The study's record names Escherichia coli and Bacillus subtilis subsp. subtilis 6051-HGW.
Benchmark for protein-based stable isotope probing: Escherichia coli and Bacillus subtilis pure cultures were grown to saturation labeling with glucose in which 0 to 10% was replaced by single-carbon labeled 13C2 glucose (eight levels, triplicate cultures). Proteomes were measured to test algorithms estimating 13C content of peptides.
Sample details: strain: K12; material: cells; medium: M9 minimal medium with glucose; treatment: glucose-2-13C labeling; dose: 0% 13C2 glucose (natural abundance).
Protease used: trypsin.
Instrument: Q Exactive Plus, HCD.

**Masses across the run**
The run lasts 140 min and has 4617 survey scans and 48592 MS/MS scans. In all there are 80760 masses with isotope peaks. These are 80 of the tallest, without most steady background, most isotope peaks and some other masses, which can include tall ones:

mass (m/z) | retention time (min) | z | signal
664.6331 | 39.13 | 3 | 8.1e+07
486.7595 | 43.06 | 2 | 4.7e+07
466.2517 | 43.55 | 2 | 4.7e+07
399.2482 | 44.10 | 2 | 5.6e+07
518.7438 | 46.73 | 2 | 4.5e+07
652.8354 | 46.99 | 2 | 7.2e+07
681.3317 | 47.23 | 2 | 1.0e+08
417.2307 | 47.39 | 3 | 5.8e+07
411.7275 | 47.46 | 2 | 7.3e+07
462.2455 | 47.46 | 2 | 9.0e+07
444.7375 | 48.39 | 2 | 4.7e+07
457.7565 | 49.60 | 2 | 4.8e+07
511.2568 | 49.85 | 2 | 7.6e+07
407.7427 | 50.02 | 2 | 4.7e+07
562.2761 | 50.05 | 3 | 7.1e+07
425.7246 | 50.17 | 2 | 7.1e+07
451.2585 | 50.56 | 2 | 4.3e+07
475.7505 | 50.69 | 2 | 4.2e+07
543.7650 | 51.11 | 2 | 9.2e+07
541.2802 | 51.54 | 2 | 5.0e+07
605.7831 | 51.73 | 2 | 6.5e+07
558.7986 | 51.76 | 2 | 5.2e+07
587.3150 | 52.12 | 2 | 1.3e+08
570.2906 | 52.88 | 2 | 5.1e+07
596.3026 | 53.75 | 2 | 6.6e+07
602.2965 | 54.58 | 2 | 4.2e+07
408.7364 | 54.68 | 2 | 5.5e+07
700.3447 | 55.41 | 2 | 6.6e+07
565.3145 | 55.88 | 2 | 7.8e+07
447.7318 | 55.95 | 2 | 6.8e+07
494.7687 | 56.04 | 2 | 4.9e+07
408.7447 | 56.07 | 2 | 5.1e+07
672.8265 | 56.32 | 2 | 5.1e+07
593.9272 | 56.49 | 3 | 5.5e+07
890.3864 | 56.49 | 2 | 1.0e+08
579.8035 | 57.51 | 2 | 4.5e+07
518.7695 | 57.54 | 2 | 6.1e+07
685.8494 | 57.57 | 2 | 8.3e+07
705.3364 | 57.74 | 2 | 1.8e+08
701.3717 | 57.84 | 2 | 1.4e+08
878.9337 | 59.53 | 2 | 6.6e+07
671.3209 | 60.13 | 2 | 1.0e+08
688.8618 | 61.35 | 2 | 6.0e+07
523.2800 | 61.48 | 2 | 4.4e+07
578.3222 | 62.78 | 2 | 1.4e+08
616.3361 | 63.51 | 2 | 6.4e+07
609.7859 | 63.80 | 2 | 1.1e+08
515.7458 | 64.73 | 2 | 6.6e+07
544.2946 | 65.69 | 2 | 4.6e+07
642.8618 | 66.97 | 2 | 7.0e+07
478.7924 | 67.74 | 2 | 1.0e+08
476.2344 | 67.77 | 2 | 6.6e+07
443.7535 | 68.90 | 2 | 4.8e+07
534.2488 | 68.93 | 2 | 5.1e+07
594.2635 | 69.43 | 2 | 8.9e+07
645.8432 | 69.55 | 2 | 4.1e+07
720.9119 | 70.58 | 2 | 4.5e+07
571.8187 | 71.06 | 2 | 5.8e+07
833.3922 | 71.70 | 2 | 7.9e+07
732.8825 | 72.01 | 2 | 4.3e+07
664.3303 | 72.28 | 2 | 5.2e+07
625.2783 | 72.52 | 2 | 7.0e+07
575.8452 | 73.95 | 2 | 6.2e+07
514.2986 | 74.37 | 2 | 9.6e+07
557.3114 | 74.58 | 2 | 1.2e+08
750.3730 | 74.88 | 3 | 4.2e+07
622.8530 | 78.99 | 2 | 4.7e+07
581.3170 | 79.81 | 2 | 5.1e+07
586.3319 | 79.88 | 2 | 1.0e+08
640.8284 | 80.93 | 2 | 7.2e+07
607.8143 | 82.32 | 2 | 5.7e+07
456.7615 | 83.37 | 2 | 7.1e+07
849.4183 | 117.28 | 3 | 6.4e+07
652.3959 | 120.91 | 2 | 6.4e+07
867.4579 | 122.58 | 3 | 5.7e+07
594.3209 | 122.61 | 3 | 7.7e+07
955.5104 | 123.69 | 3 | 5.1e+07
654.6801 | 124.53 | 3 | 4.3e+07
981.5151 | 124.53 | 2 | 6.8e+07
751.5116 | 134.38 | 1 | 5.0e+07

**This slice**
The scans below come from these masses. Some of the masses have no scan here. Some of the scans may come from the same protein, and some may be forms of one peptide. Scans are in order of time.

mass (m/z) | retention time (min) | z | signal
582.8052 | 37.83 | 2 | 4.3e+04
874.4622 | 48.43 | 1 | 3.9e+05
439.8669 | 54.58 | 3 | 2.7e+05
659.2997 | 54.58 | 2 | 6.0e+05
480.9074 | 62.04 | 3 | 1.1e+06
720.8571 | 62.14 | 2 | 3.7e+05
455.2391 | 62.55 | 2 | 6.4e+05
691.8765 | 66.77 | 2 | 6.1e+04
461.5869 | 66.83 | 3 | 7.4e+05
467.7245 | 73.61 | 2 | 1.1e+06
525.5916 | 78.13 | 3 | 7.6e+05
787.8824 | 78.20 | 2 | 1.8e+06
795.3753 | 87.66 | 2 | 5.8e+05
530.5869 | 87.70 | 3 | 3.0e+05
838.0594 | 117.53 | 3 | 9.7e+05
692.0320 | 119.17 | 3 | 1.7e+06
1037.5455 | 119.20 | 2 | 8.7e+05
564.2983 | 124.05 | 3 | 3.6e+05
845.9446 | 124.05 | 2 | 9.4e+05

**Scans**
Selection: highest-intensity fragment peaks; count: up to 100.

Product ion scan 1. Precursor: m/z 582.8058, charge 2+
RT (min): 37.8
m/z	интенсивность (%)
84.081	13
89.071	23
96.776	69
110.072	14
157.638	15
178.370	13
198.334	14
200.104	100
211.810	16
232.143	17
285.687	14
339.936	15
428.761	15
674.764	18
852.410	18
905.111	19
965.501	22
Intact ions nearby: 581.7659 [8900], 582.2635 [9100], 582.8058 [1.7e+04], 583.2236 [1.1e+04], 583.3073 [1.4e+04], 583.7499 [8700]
Peak annotations: 84.081 Imm-K-NH3, 200.104 b2, 852.410 y8, 965.501 y9
Candidate peptides:
1. AQLGSNSTMKK | 0.60

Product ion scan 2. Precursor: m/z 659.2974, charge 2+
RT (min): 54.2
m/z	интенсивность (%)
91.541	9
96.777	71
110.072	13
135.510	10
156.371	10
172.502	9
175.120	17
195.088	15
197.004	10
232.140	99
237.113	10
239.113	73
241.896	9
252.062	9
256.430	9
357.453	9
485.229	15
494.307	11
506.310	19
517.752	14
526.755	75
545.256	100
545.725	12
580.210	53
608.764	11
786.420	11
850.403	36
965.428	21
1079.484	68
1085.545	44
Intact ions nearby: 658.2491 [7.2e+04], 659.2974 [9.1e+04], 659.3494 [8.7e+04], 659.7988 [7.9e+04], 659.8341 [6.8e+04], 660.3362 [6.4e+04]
Peak annotations: 110.072 Imm-H, 175.120 y1, 239.113 b2, 608.764 y9²⁺, 850.403 y6, 965.428 y7, 1079.484 y8
Candidate peptides:
1. THNDYYYSVR | 0.99

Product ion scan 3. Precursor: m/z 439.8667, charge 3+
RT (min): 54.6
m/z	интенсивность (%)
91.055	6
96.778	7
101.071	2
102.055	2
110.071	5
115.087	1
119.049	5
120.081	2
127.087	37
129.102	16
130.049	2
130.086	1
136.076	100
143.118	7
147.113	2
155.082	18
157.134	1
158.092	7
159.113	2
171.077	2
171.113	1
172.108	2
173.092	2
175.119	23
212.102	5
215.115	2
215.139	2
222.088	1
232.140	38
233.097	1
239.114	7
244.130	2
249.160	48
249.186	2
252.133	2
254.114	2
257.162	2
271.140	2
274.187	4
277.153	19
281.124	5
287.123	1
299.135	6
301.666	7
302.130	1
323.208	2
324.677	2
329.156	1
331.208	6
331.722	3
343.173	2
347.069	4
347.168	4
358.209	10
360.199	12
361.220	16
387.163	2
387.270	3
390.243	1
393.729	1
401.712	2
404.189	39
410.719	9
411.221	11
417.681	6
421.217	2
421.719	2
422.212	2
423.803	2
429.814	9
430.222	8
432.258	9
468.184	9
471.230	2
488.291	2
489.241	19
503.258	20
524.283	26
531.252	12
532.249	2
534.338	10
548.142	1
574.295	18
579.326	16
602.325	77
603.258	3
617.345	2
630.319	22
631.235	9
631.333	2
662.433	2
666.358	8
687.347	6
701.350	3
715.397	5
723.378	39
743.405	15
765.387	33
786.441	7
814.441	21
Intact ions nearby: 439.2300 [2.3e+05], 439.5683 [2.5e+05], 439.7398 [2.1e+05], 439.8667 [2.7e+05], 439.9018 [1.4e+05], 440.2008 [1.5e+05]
Peak annotations: 110.071 Imm-H, 136.076 Imm-Y, 158.092 y1-NH3, 172.108 y3-H2O²⁺, 175.119 y1, 239.114 b2, 257.162 y2-NH3, 274.187 y2, 361.220 y3, 468.184 b4, 524.283 y4, 687.347 y5
Candidate peptides:
1. THNDYYYSVR | 0.99
Probably co-isolated: IYLEQGR/2 at m/z 439.74, with 232.140 y2, 277.153 b2, 360.199 y3, 489.241 y4, 602.325 y5, 765.387 y6

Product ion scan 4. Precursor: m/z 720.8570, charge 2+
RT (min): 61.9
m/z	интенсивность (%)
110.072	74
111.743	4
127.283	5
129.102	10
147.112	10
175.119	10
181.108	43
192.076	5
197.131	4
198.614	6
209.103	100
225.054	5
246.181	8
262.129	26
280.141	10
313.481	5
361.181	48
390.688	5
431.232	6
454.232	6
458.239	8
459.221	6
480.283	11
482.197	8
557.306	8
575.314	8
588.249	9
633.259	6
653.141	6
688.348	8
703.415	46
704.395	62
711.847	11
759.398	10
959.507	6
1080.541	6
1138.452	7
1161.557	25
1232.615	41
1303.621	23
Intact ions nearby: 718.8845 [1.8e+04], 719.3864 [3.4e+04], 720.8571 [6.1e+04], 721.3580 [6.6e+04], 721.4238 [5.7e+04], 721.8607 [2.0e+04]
Peak annotations: 110.072 Imm-H, 175.119 y1, 181.108 a2, 209.103 b2, 262.129 b3-H2O, 280.141 b3, 361.181 y3, 482.197 b5, 711.847 parent-H2O²⁺, 759.398 y7, 959.507 y9, 1080.541 b11, 1161.557 y11, 1232.615 y12
Candidate peptides:
1. HAASDSIAVIDGER | 0.90

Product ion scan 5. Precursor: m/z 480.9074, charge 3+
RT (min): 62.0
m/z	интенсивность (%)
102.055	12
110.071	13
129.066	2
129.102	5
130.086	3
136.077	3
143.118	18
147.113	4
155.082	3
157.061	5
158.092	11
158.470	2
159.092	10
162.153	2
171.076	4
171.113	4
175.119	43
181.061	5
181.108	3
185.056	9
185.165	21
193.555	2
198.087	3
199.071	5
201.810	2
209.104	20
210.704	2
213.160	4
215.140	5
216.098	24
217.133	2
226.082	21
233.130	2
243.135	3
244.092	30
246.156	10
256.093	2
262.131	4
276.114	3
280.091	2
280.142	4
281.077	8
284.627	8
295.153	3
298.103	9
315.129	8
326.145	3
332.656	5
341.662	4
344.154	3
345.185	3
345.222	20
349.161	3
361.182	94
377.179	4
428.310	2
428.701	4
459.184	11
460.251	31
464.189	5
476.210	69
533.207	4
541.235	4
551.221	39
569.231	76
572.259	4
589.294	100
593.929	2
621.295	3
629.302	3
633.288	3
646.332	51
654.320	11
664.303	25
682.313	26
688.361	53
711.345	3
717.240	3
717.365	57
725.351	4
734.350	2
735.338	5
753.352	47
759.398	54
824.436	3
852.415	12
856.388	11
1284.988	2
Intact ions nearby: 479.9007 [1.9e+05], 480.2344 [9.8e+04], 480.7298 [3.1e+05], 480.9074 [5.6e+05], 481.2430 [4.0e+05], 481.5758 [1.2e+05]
Same neutral mass as scan 4, at another charge and at about the same time. Shared peaks include scan 4's b2, b3, y1, y3 and y7.
Peak annotations: 102.055 Imm-E, 110.071 Imm-H, 143.118 internal AV-CO, 158.092 y1-NH3, 171.113 internal AV, 175.119 y1, 181.108 a2, 185.165 internal VI-CO, 209.104 b2, 213.160 internal VI, 262.131 b3-H2O, 276.114 b6-H2O²⁺, 280.142 b3, 295.153 y5²⁺, 332.656 b7-H2O²⁺, 341.662 b7²⁺, 344.154 y3-NH3, 349.161 b4-H2O, 361.182 y3, 377.179 b8²⁺, 459.184 y4-NH3, 464.189 b5-H2O, 476.210 y4, 541.235 a6, 551.221 b6-H2O, 569.231 b6, 589.294 y5, 654.320 a7, 664.303 b7-H2O, 682.313 b7, 688.361 y6, 735.338 b8-H2O, 753.352 b8, 759.398 y7, 852.415 b9
Candidate peptides:
1. HAASDSIAVIDGER | 0.99
Probably co-isolated: NEAWDVAR/2 at m/z 480.73, with 244.092 b2, 246.156 y2, 315.129 b3, 345.222 y3, 460.251 y4, 646.332 y5, 717.365 y6

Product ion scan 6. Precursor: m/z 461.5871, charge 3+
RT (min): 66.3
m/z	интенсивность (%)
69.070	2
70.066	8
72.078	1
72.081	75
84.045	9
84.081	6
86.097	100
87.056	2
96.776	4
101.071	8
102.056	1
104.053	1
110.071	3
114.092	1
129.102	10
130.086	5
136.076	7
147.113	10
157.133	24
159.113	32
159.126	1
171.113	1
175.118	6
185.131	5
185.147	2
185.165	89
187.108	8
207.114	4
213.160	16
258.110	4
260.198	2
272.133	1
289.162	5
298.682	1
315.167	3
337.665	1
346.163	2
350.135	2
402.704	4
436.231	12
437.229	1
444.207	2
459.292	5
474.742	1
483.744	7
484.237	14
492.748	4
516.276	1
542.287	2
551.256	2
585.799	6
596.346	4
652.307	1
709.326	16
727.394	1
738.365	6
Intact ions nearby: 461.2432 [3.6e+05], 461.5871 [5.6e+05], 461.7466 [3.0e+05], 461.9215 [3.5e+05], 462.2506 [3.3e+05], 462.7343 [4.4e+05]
Peak annotations: 72.081 Imm-V, 84.045 Imm-E-H2O, 84.081 Imm-K-NH3, 86.097 Imm-L/I, 101.071 Imm-Q, 102.056 Imm-E, 104.053 Imm-M, 110.071 Imm-H, 129.102 y1-H2O, 130.086 y1-NH3, 147.113 y1, 159.113 internal SV-CO, 185.165 a2, 187.108 internal SV, 213.160 b2, 258.110 internal QE, 260.198 y2, 298.682 y5²⁺, 315.167 internal SVQ, 444.207 internal SVQE, 459.292 y4, 483.744 y8-H2O²⁺, 484.237 y8-NH3²⁺, 492.748 y8²⁺, 542.287 y9²⁺, 585.799 y10²⁺, 596.346 y5, 727.394 y6
Candidate peptides:
1. VISVQEMHAQIK | 0.99
Probably co-isolated: VLGTDGFGR/2 at m/z 461.24, with 175.118 y1, 436.231 y4, 551.256 y5, 652.307 y6, 709.326 y7

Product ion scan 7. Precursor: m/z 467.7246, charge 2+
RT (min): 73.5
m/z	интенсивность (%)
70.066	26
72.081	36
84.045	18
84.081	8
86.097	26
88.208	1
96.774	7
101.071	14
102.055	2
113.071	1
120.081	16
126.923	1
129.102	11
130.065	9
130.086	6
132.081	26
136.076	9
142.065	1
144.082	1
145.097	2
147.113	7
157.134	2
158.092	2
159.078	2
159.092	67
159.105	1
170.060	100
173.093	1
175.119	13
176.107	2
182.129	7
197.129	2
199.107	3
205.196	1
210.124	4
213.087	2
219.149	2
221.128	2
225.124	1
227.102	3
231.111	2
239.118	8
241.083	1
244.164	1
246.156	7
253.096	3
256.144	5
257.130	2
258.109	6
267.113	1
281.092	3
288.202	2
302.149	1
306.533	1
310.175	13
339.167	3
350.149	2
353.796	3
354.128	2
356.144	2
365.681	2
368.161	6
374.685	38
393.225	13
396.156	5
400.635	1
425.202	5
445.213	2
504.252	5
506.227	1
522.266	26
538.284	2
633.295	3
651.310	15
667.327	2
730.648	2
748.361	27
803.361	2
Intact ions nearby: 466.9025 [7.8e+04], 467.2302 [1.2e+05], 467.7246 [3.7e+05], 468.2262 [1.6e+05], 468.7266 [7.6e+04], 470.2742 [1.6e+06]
Peak annotations: 70.066 Imm-P, 84.045 Imm-E-H2O, 102.055 Imm-E, 120.081 Imm-F, 158.092 y1-NH3, 159.092 Imm-W, 175.119 y1, 246.156 y2, 256.144 a2, 356.144 internal PEE, 365.681 y6-H2O²⁺, 374.685 y6²⁺, 393.225 y3, 504.252 y4-H2O, 522.266 y4, 633.295 y5-H2O, 651.310 y5, 748.361 y6
Candidate peptides:
1. WPEEFAR | 0.99

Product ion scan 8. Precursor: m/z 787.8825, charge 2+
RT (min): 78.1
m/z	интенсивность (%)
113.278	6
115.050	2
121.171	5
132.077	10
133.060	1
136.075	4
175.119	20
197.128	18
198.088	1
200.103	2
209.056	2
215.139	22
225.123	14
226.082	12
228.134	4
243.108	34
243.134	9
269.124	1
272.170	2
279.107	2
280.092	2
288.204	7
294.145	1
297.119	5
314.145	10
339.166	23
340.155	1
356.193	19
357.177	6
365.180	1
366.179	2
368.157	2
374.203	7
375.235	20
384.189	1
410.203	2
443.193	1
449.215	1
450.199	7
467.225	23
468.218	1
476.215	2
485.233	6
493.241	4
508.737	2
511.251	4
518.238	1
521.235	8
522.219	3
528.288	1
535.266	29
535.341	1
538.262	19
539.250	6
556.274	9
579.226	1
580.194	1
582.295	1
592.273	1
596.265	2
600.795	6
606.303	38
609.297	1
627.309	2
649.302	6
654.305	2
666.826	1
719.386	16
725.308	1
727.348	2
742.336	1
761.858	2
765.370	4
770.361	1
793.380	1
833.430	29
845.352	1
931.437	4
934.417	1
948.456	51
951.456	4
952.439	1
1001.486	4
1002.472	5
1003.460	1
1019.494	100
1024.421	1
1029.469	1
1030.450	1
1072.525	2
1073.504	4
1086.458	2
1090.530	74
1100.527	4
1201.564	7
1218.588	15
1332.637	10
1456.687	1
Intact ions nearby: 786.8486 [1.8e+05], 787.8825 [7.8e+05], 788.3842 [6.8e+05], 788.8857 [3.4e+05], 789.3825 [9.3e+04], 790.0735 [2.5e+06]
Peak annotations: 175.119 y1, 200.103 internal QA, 215.139 a2, 225.123 b2-H2O, 228.134 internal LN, 243.108 internal NQ, 243.134 b2, 288.204 y2, 314.145 internal NQA, 339.166 b3-H2O, 356.193 internal LNQ, 357.177 b3, 375.235 y3, 467.225 b4-H2O, 485.233 b4, 518.238 y4-NH3, 535.266 y4, 538.262 b5-H2O, 539.250 b5-NH3, 556.274 b5, 600.795 y11-H2O²⁺, 606.303 y5, 609.297 b6-H2O, 627.309 b6, 666.826 y12²⁺, 719.386 y6, 725.308 b7-NH3, 742.336 b7, 833.430 y7, 931.437 y8-NH3, 948.456 y8, 951.456 b9-H2O, 952.439 b9-NH3, 1001.486 y9-H2O, 1002.472 y9-NH3, 1019.494 y9, 1072.525 y10-H2O, 1073.504 y10-NH3, 1090.530 y10, 1201.564 y11-NH3, 1218.588 y11, 1332.637 y12
Candidate peptides:
1. ELNQAADNLAC(+57.02)SLR | 0.99

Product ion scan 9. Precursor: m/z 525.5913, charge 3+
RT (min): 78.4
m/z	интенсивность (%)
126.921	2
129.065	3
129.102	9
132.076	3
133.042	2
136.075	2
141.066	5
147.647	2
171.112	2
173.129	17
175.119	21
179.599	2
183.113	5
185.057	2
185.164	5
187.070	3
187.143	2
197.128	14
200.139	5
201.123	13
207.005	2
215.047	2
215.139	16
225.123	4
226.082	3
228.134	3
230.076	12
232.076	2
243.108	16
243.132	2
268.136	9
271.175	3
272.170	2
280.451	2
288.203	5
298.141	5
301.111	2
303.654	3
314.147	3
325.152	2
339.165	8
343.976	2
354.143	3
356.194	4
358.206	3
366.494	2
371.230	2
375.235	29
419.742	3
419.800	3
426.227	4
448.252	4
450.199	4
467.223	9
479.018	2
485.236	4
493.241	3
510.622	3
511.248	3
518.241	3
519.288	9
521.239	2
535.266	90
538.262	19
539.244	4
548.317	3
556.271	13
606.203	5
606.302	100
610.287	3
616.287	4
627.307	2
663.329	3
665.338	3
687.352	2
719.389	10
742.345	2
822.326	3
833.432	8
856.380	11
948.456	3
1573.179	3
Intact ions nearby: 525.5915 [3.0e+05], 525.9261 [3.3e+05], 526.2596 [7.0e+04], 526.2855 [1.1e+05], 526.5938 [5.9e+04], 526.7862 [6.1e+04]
Same neutral mass as scan 8, in a different charge state and at about the same time. The peaks in common include scan 8's y1, y2, y3, y4, y5, y6, y7 and y8.
Peak annotations: 133.042 Imm-C(cam), 173.129 internal SL-CO, 175.119 y1, 183.113 internal SL-H2O, 187.070 internal AD, 200.139 internal LN-CO, 201.123 internal SL, 215.139 a2, 225.123 b2-H2O, 228.134 internal LN, 230.076 internal DN, 232.076 internal AC(+57.02), 243.108 internal NQ, 243.132 b2, 268.136 y4²⁺, 271.175 y2-NH3, 288.203 y2, 303.654 y5²⁺, 314.147 internal NQA, 339.165 b3-H2O, 356.194 internal LNQ, 358.206 y3-NH3, 375.235 y3, 467.223 b4-H2O, 485.236 b4, 518.241 y4-NH3, 535.266 y4, 538.262 b5-H2O, 539.244 b5-NH3, 556.271 b5, 606.302 y5, 610.287 b6-NH3, 627.307 b6, 719.389 y6, 742.345 b7, 833.432 y7, 856.380 b8, 948.456 y8
Candidate peptides:
1. ELNQAADNLAC(+57.02)SLR | 0.99

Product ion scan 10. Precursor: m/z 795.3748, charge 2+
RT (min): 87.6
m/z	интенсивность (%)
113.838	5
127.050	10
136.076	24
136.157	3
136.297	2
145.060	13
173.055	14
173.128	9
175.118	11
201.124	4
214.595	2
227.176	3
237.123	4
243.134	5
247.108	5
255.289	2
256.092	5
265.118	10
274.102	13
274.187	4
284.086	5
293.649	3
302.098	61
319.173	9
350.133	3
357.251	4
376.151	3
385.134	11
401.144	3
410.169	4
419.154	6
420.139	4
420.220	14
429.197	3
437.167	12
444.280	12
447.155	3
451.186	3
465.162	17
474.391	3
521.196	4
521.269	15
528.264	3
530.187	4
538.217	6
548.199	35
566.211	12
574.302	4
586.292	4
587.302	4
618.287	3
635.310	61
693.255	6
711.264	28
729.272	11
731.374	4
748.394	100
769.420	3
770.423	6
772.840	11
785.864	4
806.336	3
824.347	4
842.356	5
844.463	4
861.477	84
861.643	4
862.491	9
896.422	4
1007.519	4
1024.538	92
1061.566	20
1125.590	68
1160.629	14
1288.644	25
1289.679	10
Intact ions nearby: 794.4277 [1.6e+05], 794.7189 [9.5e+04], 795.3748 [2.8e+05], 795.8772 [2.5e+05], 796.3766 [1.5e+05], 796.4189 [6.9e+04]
Peak annotations: 136.076 Imm-Y, 145.060 a2, 173.055 b2, 175.118 y1, 227.176 internal II, 237.123 internal YT-CO, 247.108 internal YT-H2O, 265.118 internal YT, 274.102 a3, 284.086 b3-H2O, 302.098 b3, 319.173 y3, 350.133 internal GEY, 420.220 y4, 437.167 a4, 447.155 b4-H2O, 465.162 b4, 521.269 y5, 538.217 a5, 548.199 b5-H2O, 566.211 b5, 618.287 y6-NH3, 635.310 y6, 711.264 b6-H2O, 729.272 b6, 731.374 y7-NH3, 748.394 y7, 824.347 b7-H2O, 842.356 b7, 861.477 y8, 1007.519 y9-NH3, 1024.538 y9, 1125.590 y10, 1288.644 y11
Candidate peptides:
1. N(+0.98)GEYTYIINTTSGR | 0.99

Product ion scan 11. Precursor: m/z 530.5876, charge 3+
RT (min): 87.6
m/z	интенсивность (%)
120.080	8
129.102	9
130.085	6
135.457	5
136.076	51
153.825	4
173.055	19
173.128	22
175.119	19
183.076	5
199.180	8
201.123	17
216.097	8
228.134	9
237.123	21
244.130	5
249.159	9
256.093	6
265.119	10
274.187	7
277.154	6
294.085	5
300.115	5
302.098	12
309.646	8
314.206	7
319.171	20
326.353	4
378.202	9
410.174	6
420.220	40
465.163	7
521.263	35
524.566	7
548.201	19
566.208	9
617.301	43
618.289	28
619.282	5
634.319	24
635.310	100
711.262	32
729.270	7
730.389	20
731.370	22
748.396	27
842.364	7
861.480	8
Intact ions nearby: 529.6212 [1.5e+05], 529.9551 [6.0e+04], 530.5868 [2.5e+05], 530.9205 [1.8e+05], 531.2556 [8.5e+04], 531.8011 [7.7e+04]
Same neutral mass as scan 10, in a different charge state and at about the same time. The peaks in common include scan 10's b7, y1, y3, y4, y5, y6, y7 and y8.
Peak annotations: 136.076 Imm-Y, 173.055 b2, 175.119 y1, 216.097 internal NT, 228.134 internal IN, 237.123 internal YT-CO, 249.159 internal YI-CO, 265.119 internal YT, 277.154 internal YI, 302.098 b3, 309.646 y6-NH3²⁺, 319.171 y3, 378.202 internal TYI, 420.220 y4, 465.163 b4, 521.263 y5, 548.201 b5-H2O, 566.208 b5, 617.301 y6-H2O, 618.289 y6-NH3, 635.310 y6, 711.262 b6-H2O, 729.270 b6, 730.389 y7-H2O, 731.370 y7-NH3, 748.396 y7, 842.364 b7, 861.480 y8
Candidate peptides:
1. N(+0.98)GEYTYIINTTSGR | 0.98

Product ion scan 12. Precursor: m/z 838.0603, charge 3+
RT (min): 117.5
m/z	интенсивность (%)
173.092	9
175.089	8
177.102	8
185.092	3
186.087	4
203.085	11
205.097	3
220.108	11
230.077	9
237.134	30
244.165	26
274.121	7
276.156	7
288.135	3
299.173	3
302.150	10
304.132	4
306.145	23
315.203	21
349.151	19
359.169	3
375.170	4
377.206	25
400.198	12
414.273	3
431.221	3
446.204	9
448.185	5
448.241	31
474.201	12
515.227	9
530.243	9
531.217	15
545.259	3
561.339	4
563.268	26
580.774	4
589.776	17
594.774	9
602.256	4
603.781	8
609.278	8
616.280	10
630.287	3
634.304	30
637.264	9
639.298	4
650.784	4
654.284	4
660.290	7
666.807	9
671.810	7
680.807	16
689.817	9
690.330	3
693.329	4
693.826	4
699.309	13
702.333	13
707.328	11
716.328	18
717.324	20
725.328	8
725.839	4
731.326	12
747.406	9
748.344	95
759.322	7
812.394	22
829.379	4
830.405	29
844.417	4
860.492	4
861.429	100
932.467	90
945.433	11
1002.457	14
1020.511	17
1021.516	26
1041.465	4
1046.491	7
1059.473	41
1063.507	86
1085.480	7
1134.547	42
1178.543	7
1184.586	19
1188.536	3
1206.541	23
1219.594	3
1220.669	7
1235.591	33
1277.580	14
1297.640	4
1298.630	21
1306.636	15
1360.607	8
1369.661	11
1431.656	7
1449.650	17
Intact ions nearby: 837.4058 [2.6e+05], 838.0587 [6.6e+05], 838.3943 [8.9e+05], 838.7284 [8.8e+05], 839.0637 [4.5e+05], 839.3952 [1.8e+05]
Peak annotations: 173.092 internal AT, 175.089 internal AM-CO, 177.102 internal GF-CO, 186.087 internal NA, 203.085 internal AM, 205.097 internal GF, 230.077 internal N(+0.98)GG, 237.134 b2, 274.121 internal AMA, 276.156 y2, 299.173 internal ALN, 304.132 internal TAM, 359.169 b6²⁺, 375.170 internal ATAM, 377.206 y3, 400.198 b3, 431.221 y8²⁺, 448.241 y4, 515.227 b4, 530.243 b10²⁺, 545.259 y5-H2O, 563.268 y5, 594.774 b11-H2O²⁺, 603.781 b11²⁺, 616.280 b5, 630.287 b12-H2O²⁺, 634.304 y6, 639.298 b12²⁺, 680.807 b13-H2O²⁺, 689.817 b13²⁺, 699.309 b6-H2O, 716.328 b14-H2O²⁺, 717.324 b6, 725.328 b14²⁺, 731.326 y7-NH3, 748.344 y7, 812.394 b7-H2O, 830.405 b7, 844.417 y8-NH3, 861.429 y8, 932.467 y9, 945.433 b8, 1002.457 b9, 1041.465 b10-H2O, 1046.491 y10-NH3, 1059.473 b10, 1063.507 y10, 1134.547 y11, 1178.543 a11, 1188.536 b11-H2O, 1206.541 b11, 1235.591 y12, 1277.580 b12, 1306.636 y13, 1360.607 b13-H2O, 1431.656 b14-H2O, 1449.650 b14
Candidate peptides:
1. VHYDTTLN(+0.98)GGFATAMALNADATEK | 0.99

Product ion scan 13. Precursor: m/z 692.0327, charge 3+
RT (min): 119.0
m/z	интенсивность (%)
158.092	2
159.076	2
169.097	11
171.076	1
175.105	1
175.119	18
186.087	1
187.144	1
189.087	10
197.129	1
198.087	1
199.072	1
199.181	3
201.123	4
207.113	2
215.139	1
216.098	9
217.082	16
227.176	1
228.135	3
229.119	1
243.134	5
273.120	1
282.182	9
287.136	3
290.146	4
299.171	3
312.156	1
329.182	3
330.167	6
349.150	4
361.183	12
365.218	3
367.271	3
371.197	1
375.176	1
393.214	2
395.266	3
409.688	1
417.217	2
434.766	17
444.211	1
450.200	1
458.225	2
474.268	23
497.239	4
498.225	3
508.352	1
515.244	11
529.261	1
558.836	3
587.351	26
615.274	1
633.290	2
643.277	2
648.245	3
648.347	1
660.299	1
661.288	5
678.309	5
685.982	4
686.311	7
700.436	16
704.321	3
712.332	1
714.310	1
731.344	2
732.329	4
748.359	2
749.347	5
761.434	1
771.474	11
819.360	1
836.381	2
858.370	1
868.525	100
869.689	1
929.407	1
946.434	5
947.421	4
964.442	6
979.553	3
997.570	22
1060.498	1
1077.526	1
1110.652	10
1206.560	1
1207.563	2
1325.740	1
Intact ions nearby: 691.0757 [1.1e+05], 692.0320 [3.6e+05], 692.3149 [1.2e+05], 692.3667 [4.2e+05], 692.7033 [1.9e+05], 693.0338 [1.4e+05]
Peak annotations: 158.092 y1-NH3, 159.076 internal AS, 169.097 internal PA, 175.119 y1, 186.087 internal NA, 189.087 a2, 198.087 internal SQ-H2O, 199.072 b2-H2O, 199.181 internal LL-CO, 215.139 internal EL-CO, 216.098 internal SQ, 217.082 b2, 227.176 internal LL, 228.135 internal LN, 243.134 internal EL, 273.120 y2-NH3, 282.182 internal PAL, 287.136 internal ASQ, 290.146 y2, 299.171 internal LNA, 312.156 b3-H2O, 329.182 internal SQI, 330.167 b3, 349.150 internal NAY, 361.183 y3, 395.266 internal PALL, 434.766 y8²⁺, 444.211 b4, 450.200 internal YASQ, 458.225 internal SQIE, 474.268 y4, 497.239 b5-H2O, 498.225 b5-NH3, 508.352 internal PALLI, 515.244 b5, 587.351 y5, 660.299 b6-H2O, 661.288 b6-NH3, 678.309 b6, 700.436 y6, 731.344 b7-H2O, 749.347 b7, 771.474 y7, 819.360 b8-NH3, 836.381 b8, 868.525 y8, 946.434 b9-H2O, 964.442 b9, 979.553 y9-H2O, 997.570 y9, 1060.498 b10-NH3, 1077.526 b10, 1110.652 y10, 1206.560 b11, 1207.563 b11+i, 1325.740 y12
Candidate peptides:
1. SELNAYASQIEPALLIADR | 0.99

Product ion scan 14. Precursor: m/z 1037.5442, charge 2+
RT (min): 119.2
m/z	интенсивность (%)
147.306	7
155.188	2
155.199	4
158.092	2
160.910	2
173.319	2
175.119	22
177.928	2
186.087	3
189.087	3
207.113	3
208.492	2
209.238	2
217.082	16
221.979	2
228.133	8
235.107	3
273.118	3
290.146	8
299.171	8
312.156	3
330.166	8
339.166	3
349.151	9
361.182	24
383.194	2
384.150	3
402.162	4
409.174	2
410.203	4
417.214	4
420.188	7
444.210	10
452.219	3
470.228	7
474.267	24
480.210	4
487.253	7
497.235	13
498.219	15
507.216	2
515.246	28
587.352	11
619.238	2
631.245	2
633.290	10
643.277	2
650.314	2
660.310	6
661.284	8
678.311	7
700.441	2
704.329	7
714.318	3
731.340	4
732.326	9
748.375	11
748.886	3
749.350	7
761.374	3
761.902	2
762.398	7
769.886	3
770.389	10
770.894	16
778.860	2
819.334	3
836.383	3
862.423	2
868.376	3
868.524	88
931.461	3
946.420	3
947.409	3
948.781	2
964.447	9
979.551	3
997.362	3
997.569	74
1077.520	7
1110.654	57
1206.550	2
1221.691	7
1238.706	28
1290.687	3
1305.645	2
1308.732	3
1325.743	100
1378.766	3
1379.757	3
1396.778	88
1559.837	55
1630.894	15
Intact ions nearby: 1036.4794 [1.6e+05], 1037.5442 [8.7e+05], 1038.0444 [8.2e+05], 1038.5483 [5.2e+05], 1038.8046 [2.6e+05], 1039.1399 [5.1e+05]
The same neutral mass as scan 13, in a different charge state and at about the same time. Shared peaks include that scan's y3, y4, y5, y6, y8, y9, y10 and y12.
Peak annotations: 158.092 y1-NH3, 175.119 y1, 186.087 internal NA, 189.087 a2, 207.113 internal AY-CO, 217.082 b2, 228.133 internal LN, 235.107 internal AY, 273.118 y2-NH3, 290.146 y2, 299.171 internal LNA, 312.156 b3-H2O, 330.166 b3, 349.151 internal NAY, 361.182 y3, 420.188 internal NAYA, 444.210 b4, 474.267 y4, 487.253 a5, 497.235 b5-H2O, 498.219 b5-NH3, 515.246 b5, 587.352 y5, 650.314 a6, 661.284 b6-NH3, 678.311 b6, 700.441 y6, 731.340 b7-H2O, 732.326 b7-NH3, 749.350 b7, 836.383 b8, 868.524 y8, 946.420 b9-H2O, 947.409 b9-NH3, 964.447 b9, 979.551 y9-H2O, 997.569 y9, 1077.520 b10, 1110.654 y10, 1206.550 b11, 1221.691 y11-NH3, 1238.706 y11, 1308.732 y12-NH3, 1325.743 y12, 1378.766 y13-H2O, 1379.757 y13-NH3, 1396.778 y13, 1559.837 y14, 1630.894 y15
Candidate peptides:
1. SELNAYASQIEPALLIADR | 0.99

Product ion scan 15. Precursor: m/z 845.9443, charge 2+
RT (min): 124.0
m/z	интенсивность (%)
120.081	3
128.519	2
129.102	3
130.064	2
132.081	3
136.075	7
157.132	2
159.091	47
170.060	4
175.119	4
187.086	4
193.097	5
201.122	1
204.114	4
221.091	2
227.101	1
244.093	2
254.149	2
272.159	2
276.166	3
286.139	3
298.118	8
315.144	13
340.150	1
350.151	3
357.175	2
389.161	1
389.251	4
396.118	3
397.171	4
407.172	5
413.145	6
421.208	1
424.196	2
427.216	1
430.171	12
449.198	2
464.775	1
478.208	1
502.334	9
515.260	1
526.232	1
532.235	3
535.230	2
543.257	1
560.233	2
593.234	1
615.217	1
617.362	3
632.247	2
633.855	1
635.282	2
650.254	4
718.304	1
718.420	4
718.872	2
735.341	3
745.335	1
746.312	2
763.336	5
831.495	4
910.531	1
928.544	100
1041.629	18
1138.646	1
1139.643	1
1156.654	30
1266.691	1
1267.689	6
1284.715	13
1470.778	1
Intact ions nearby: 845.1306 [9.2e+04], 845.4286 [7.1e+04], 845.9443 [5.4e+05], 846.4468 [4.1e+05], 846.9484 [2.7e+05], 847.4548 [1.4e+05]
Peak annotations: 136.075 Imm-Y, 159.091 Imm-W, 175.119 y1, 193.097 a2, 221.091 b2, 244.093 internal QD, 276.166 y2, 315.144 internal WQ, 350.151 internal YW, 357.175 internal QDL, 389.161 b3-H2O, 389.251 y3, 407.172 b3, 427.216 internal PLTD, 430.171 internal WQD, 464.775 y8²⁺, 478.208 internal YWQ, 502.334 y4, 535.230 b4, 543.257 internal WQDL, 593.234 internal YWQD, 617.362 y5, 632.247 b5-H2O, 633.855 y11-H2O²⁺, 650.254 b5, 735.341 a6, 745.335 b6-H2O, 746.312 b6-NH3, 763.336 b6, 831.495 y7, 910.531 y8-H2O, 928.544 y8, 1041.629 y9, 1138.646 y10-H2O, 1139.643 y10-H2O+i, 1156.654 y10, 1266.691 y11-H2O, 1267.689 y11-NH3, 1284.715 y11, 1470.778 y12
Candidate peptides:
1. GYWQDLPLTDILTR | 0.99

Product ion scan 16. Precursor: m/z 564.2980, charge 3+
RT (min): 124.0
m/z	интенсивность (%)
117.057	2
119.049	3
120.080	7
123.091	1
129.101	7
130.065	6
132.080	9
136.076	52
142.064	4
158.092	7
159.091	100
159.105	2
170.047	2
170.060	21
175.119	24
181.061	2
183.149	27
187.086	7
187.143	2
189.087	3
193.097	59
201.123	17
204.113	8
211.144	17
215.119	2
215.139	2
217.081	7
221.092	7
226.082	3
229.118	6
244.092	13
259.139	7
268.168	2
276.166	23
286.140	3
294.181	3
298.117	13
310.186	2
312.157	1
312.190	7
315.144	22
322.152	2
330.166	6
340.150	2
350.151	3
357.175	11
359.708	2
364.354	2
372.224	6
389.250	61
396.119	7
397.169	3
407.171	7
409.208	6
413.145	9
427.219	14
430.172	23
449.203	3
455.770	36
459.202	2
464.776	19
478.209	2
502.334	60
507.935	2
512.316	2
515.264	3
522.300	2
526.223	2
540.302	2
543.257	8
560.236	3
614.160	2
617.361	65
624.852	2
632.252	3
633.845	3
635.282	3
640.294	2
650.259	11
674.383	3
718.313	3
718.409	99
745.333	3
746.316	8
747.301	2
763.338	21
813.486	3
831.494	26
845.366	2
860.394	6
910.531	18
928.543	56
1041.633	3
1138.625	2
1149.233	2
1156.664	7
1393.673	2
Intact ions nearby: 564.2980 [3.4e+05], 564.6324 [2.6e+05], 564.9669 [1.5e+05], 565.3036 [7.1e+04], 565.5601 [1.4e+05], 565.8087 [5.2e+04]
The same neutral mass as scan 15, at another charge and at about the same time. Shared peaks include that scan's y3, y4, y5, y7, y8, y8²⁺, y9 and y10.
Peak annotations: 136.076 Imm-Y, 158.092 y1-NH3, 159.091 Imm-W, 175.119 y1, 183.149 internal LP-CO, 187.143 internal LT-CO, 189.087 internal TD-CO, 193.097 a2, 201.123 internal DL-CO, 211.144 internal LP, 215.139 internal LT, 217.081 internal TD, 221.092 b2, 229.118 internal DL, 244.092 internal QD, 259.139 y2-NH3, 276.166 y2, 294.181 internal PLT-H2O, 312.157 internal LTD-H2O, 312.190 internal PLT, 315.144 internal WQ, 322.152 internal YW-CO, 330.166 internal LTD, 350.151 internal YW, 357.175 internal QDL, 359.708 y6²⁺, 372.224 y3-NH3, 389.250 y3, 407.171 b3, 427.219 internal PLTD, 430.172 internal WQD, 455.770 y8-H2O²⁺, 464.776 y8²⁺, 478.209 internal YWQ, 502.334 y4, 512.316 y9-H2O²⁺, 540.302 internal PLTDI, 543.257 internal WQDL, 617.361 y5, 650.259 b5, 718.409 y6, 745.333 b6-H2O, 746.316 b6-NH3, 763.338 b6, 813.486 y7-H2O, 831.494 y7, 860.394 b7, 910.531 y8-H2O, 928.543 y8, 1041.633 y9, 1156.664 y10
Candidate peptides:
1. GYWQDLPLTDILTR | 0.99

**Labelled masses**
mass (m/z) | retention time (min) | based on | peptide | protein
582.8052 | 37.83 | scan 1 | AQLGSNSTMKK (uncertain) | carB, if the peptide is right
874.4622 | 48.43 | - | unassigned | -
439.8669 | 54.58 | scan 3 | THNDYYYSVR | entE
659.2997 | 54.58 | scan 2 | THNDYYYSVR | entE
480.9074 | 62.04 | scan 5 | HAASDSIAVIDGER | entE
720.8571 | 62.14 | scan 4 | HAASDSIAVIDGER | entE
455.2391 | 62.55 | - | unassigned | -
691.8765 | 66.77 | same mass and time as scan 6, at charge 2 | VISVQEMHAQIK | carB
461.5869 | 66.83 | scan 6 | VISVQEMHAQIK | carB
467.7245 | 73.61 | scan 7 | WPEEFAR | entE
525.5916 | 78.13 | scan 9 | ELNQAADNLAC(+57.02)SLR | entE
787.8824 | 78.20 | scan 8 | ELNQAADNLAC(+57.02)SLR | entE
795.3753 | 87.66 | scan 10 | N(+0.98)GEYTYIINTTSGR | carB
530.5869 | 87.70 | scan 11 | N(+0.98)GEYTYIINTTSGR | carB
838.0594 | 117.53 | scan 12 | VHYDTTLN(+0.98)GGFATAMALNADATEK | carB
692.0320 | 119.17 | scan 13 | SELNAYASQIEPALLIADR | entE
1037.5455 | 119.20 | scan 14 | SELNAYASQIEPALLIADR | entE
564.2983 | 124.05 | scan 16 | GYWQDLPLTDILTR | entE
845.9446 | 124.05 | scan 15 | GYWQDLPLTDILTR | entE

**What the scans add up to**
- Scans 2, 3, 4, 5, 7, 8, 9, 13, 14, 15 and 16: 6 peptides of Enterobactin synthase component E (entE, P10378). These scans cover residues 8-14, 20-47, 53-66, 110-128 and 203-212 of its 536 residues.
- Scans 6, 10, 11 and 12: 3 peptides of Carbamoyl phosphate synthase large chain (carB, P00968). These scans cover residues 1007-1020 and 1038-1073 of its 1073 residues. Scan 1 may belong here too.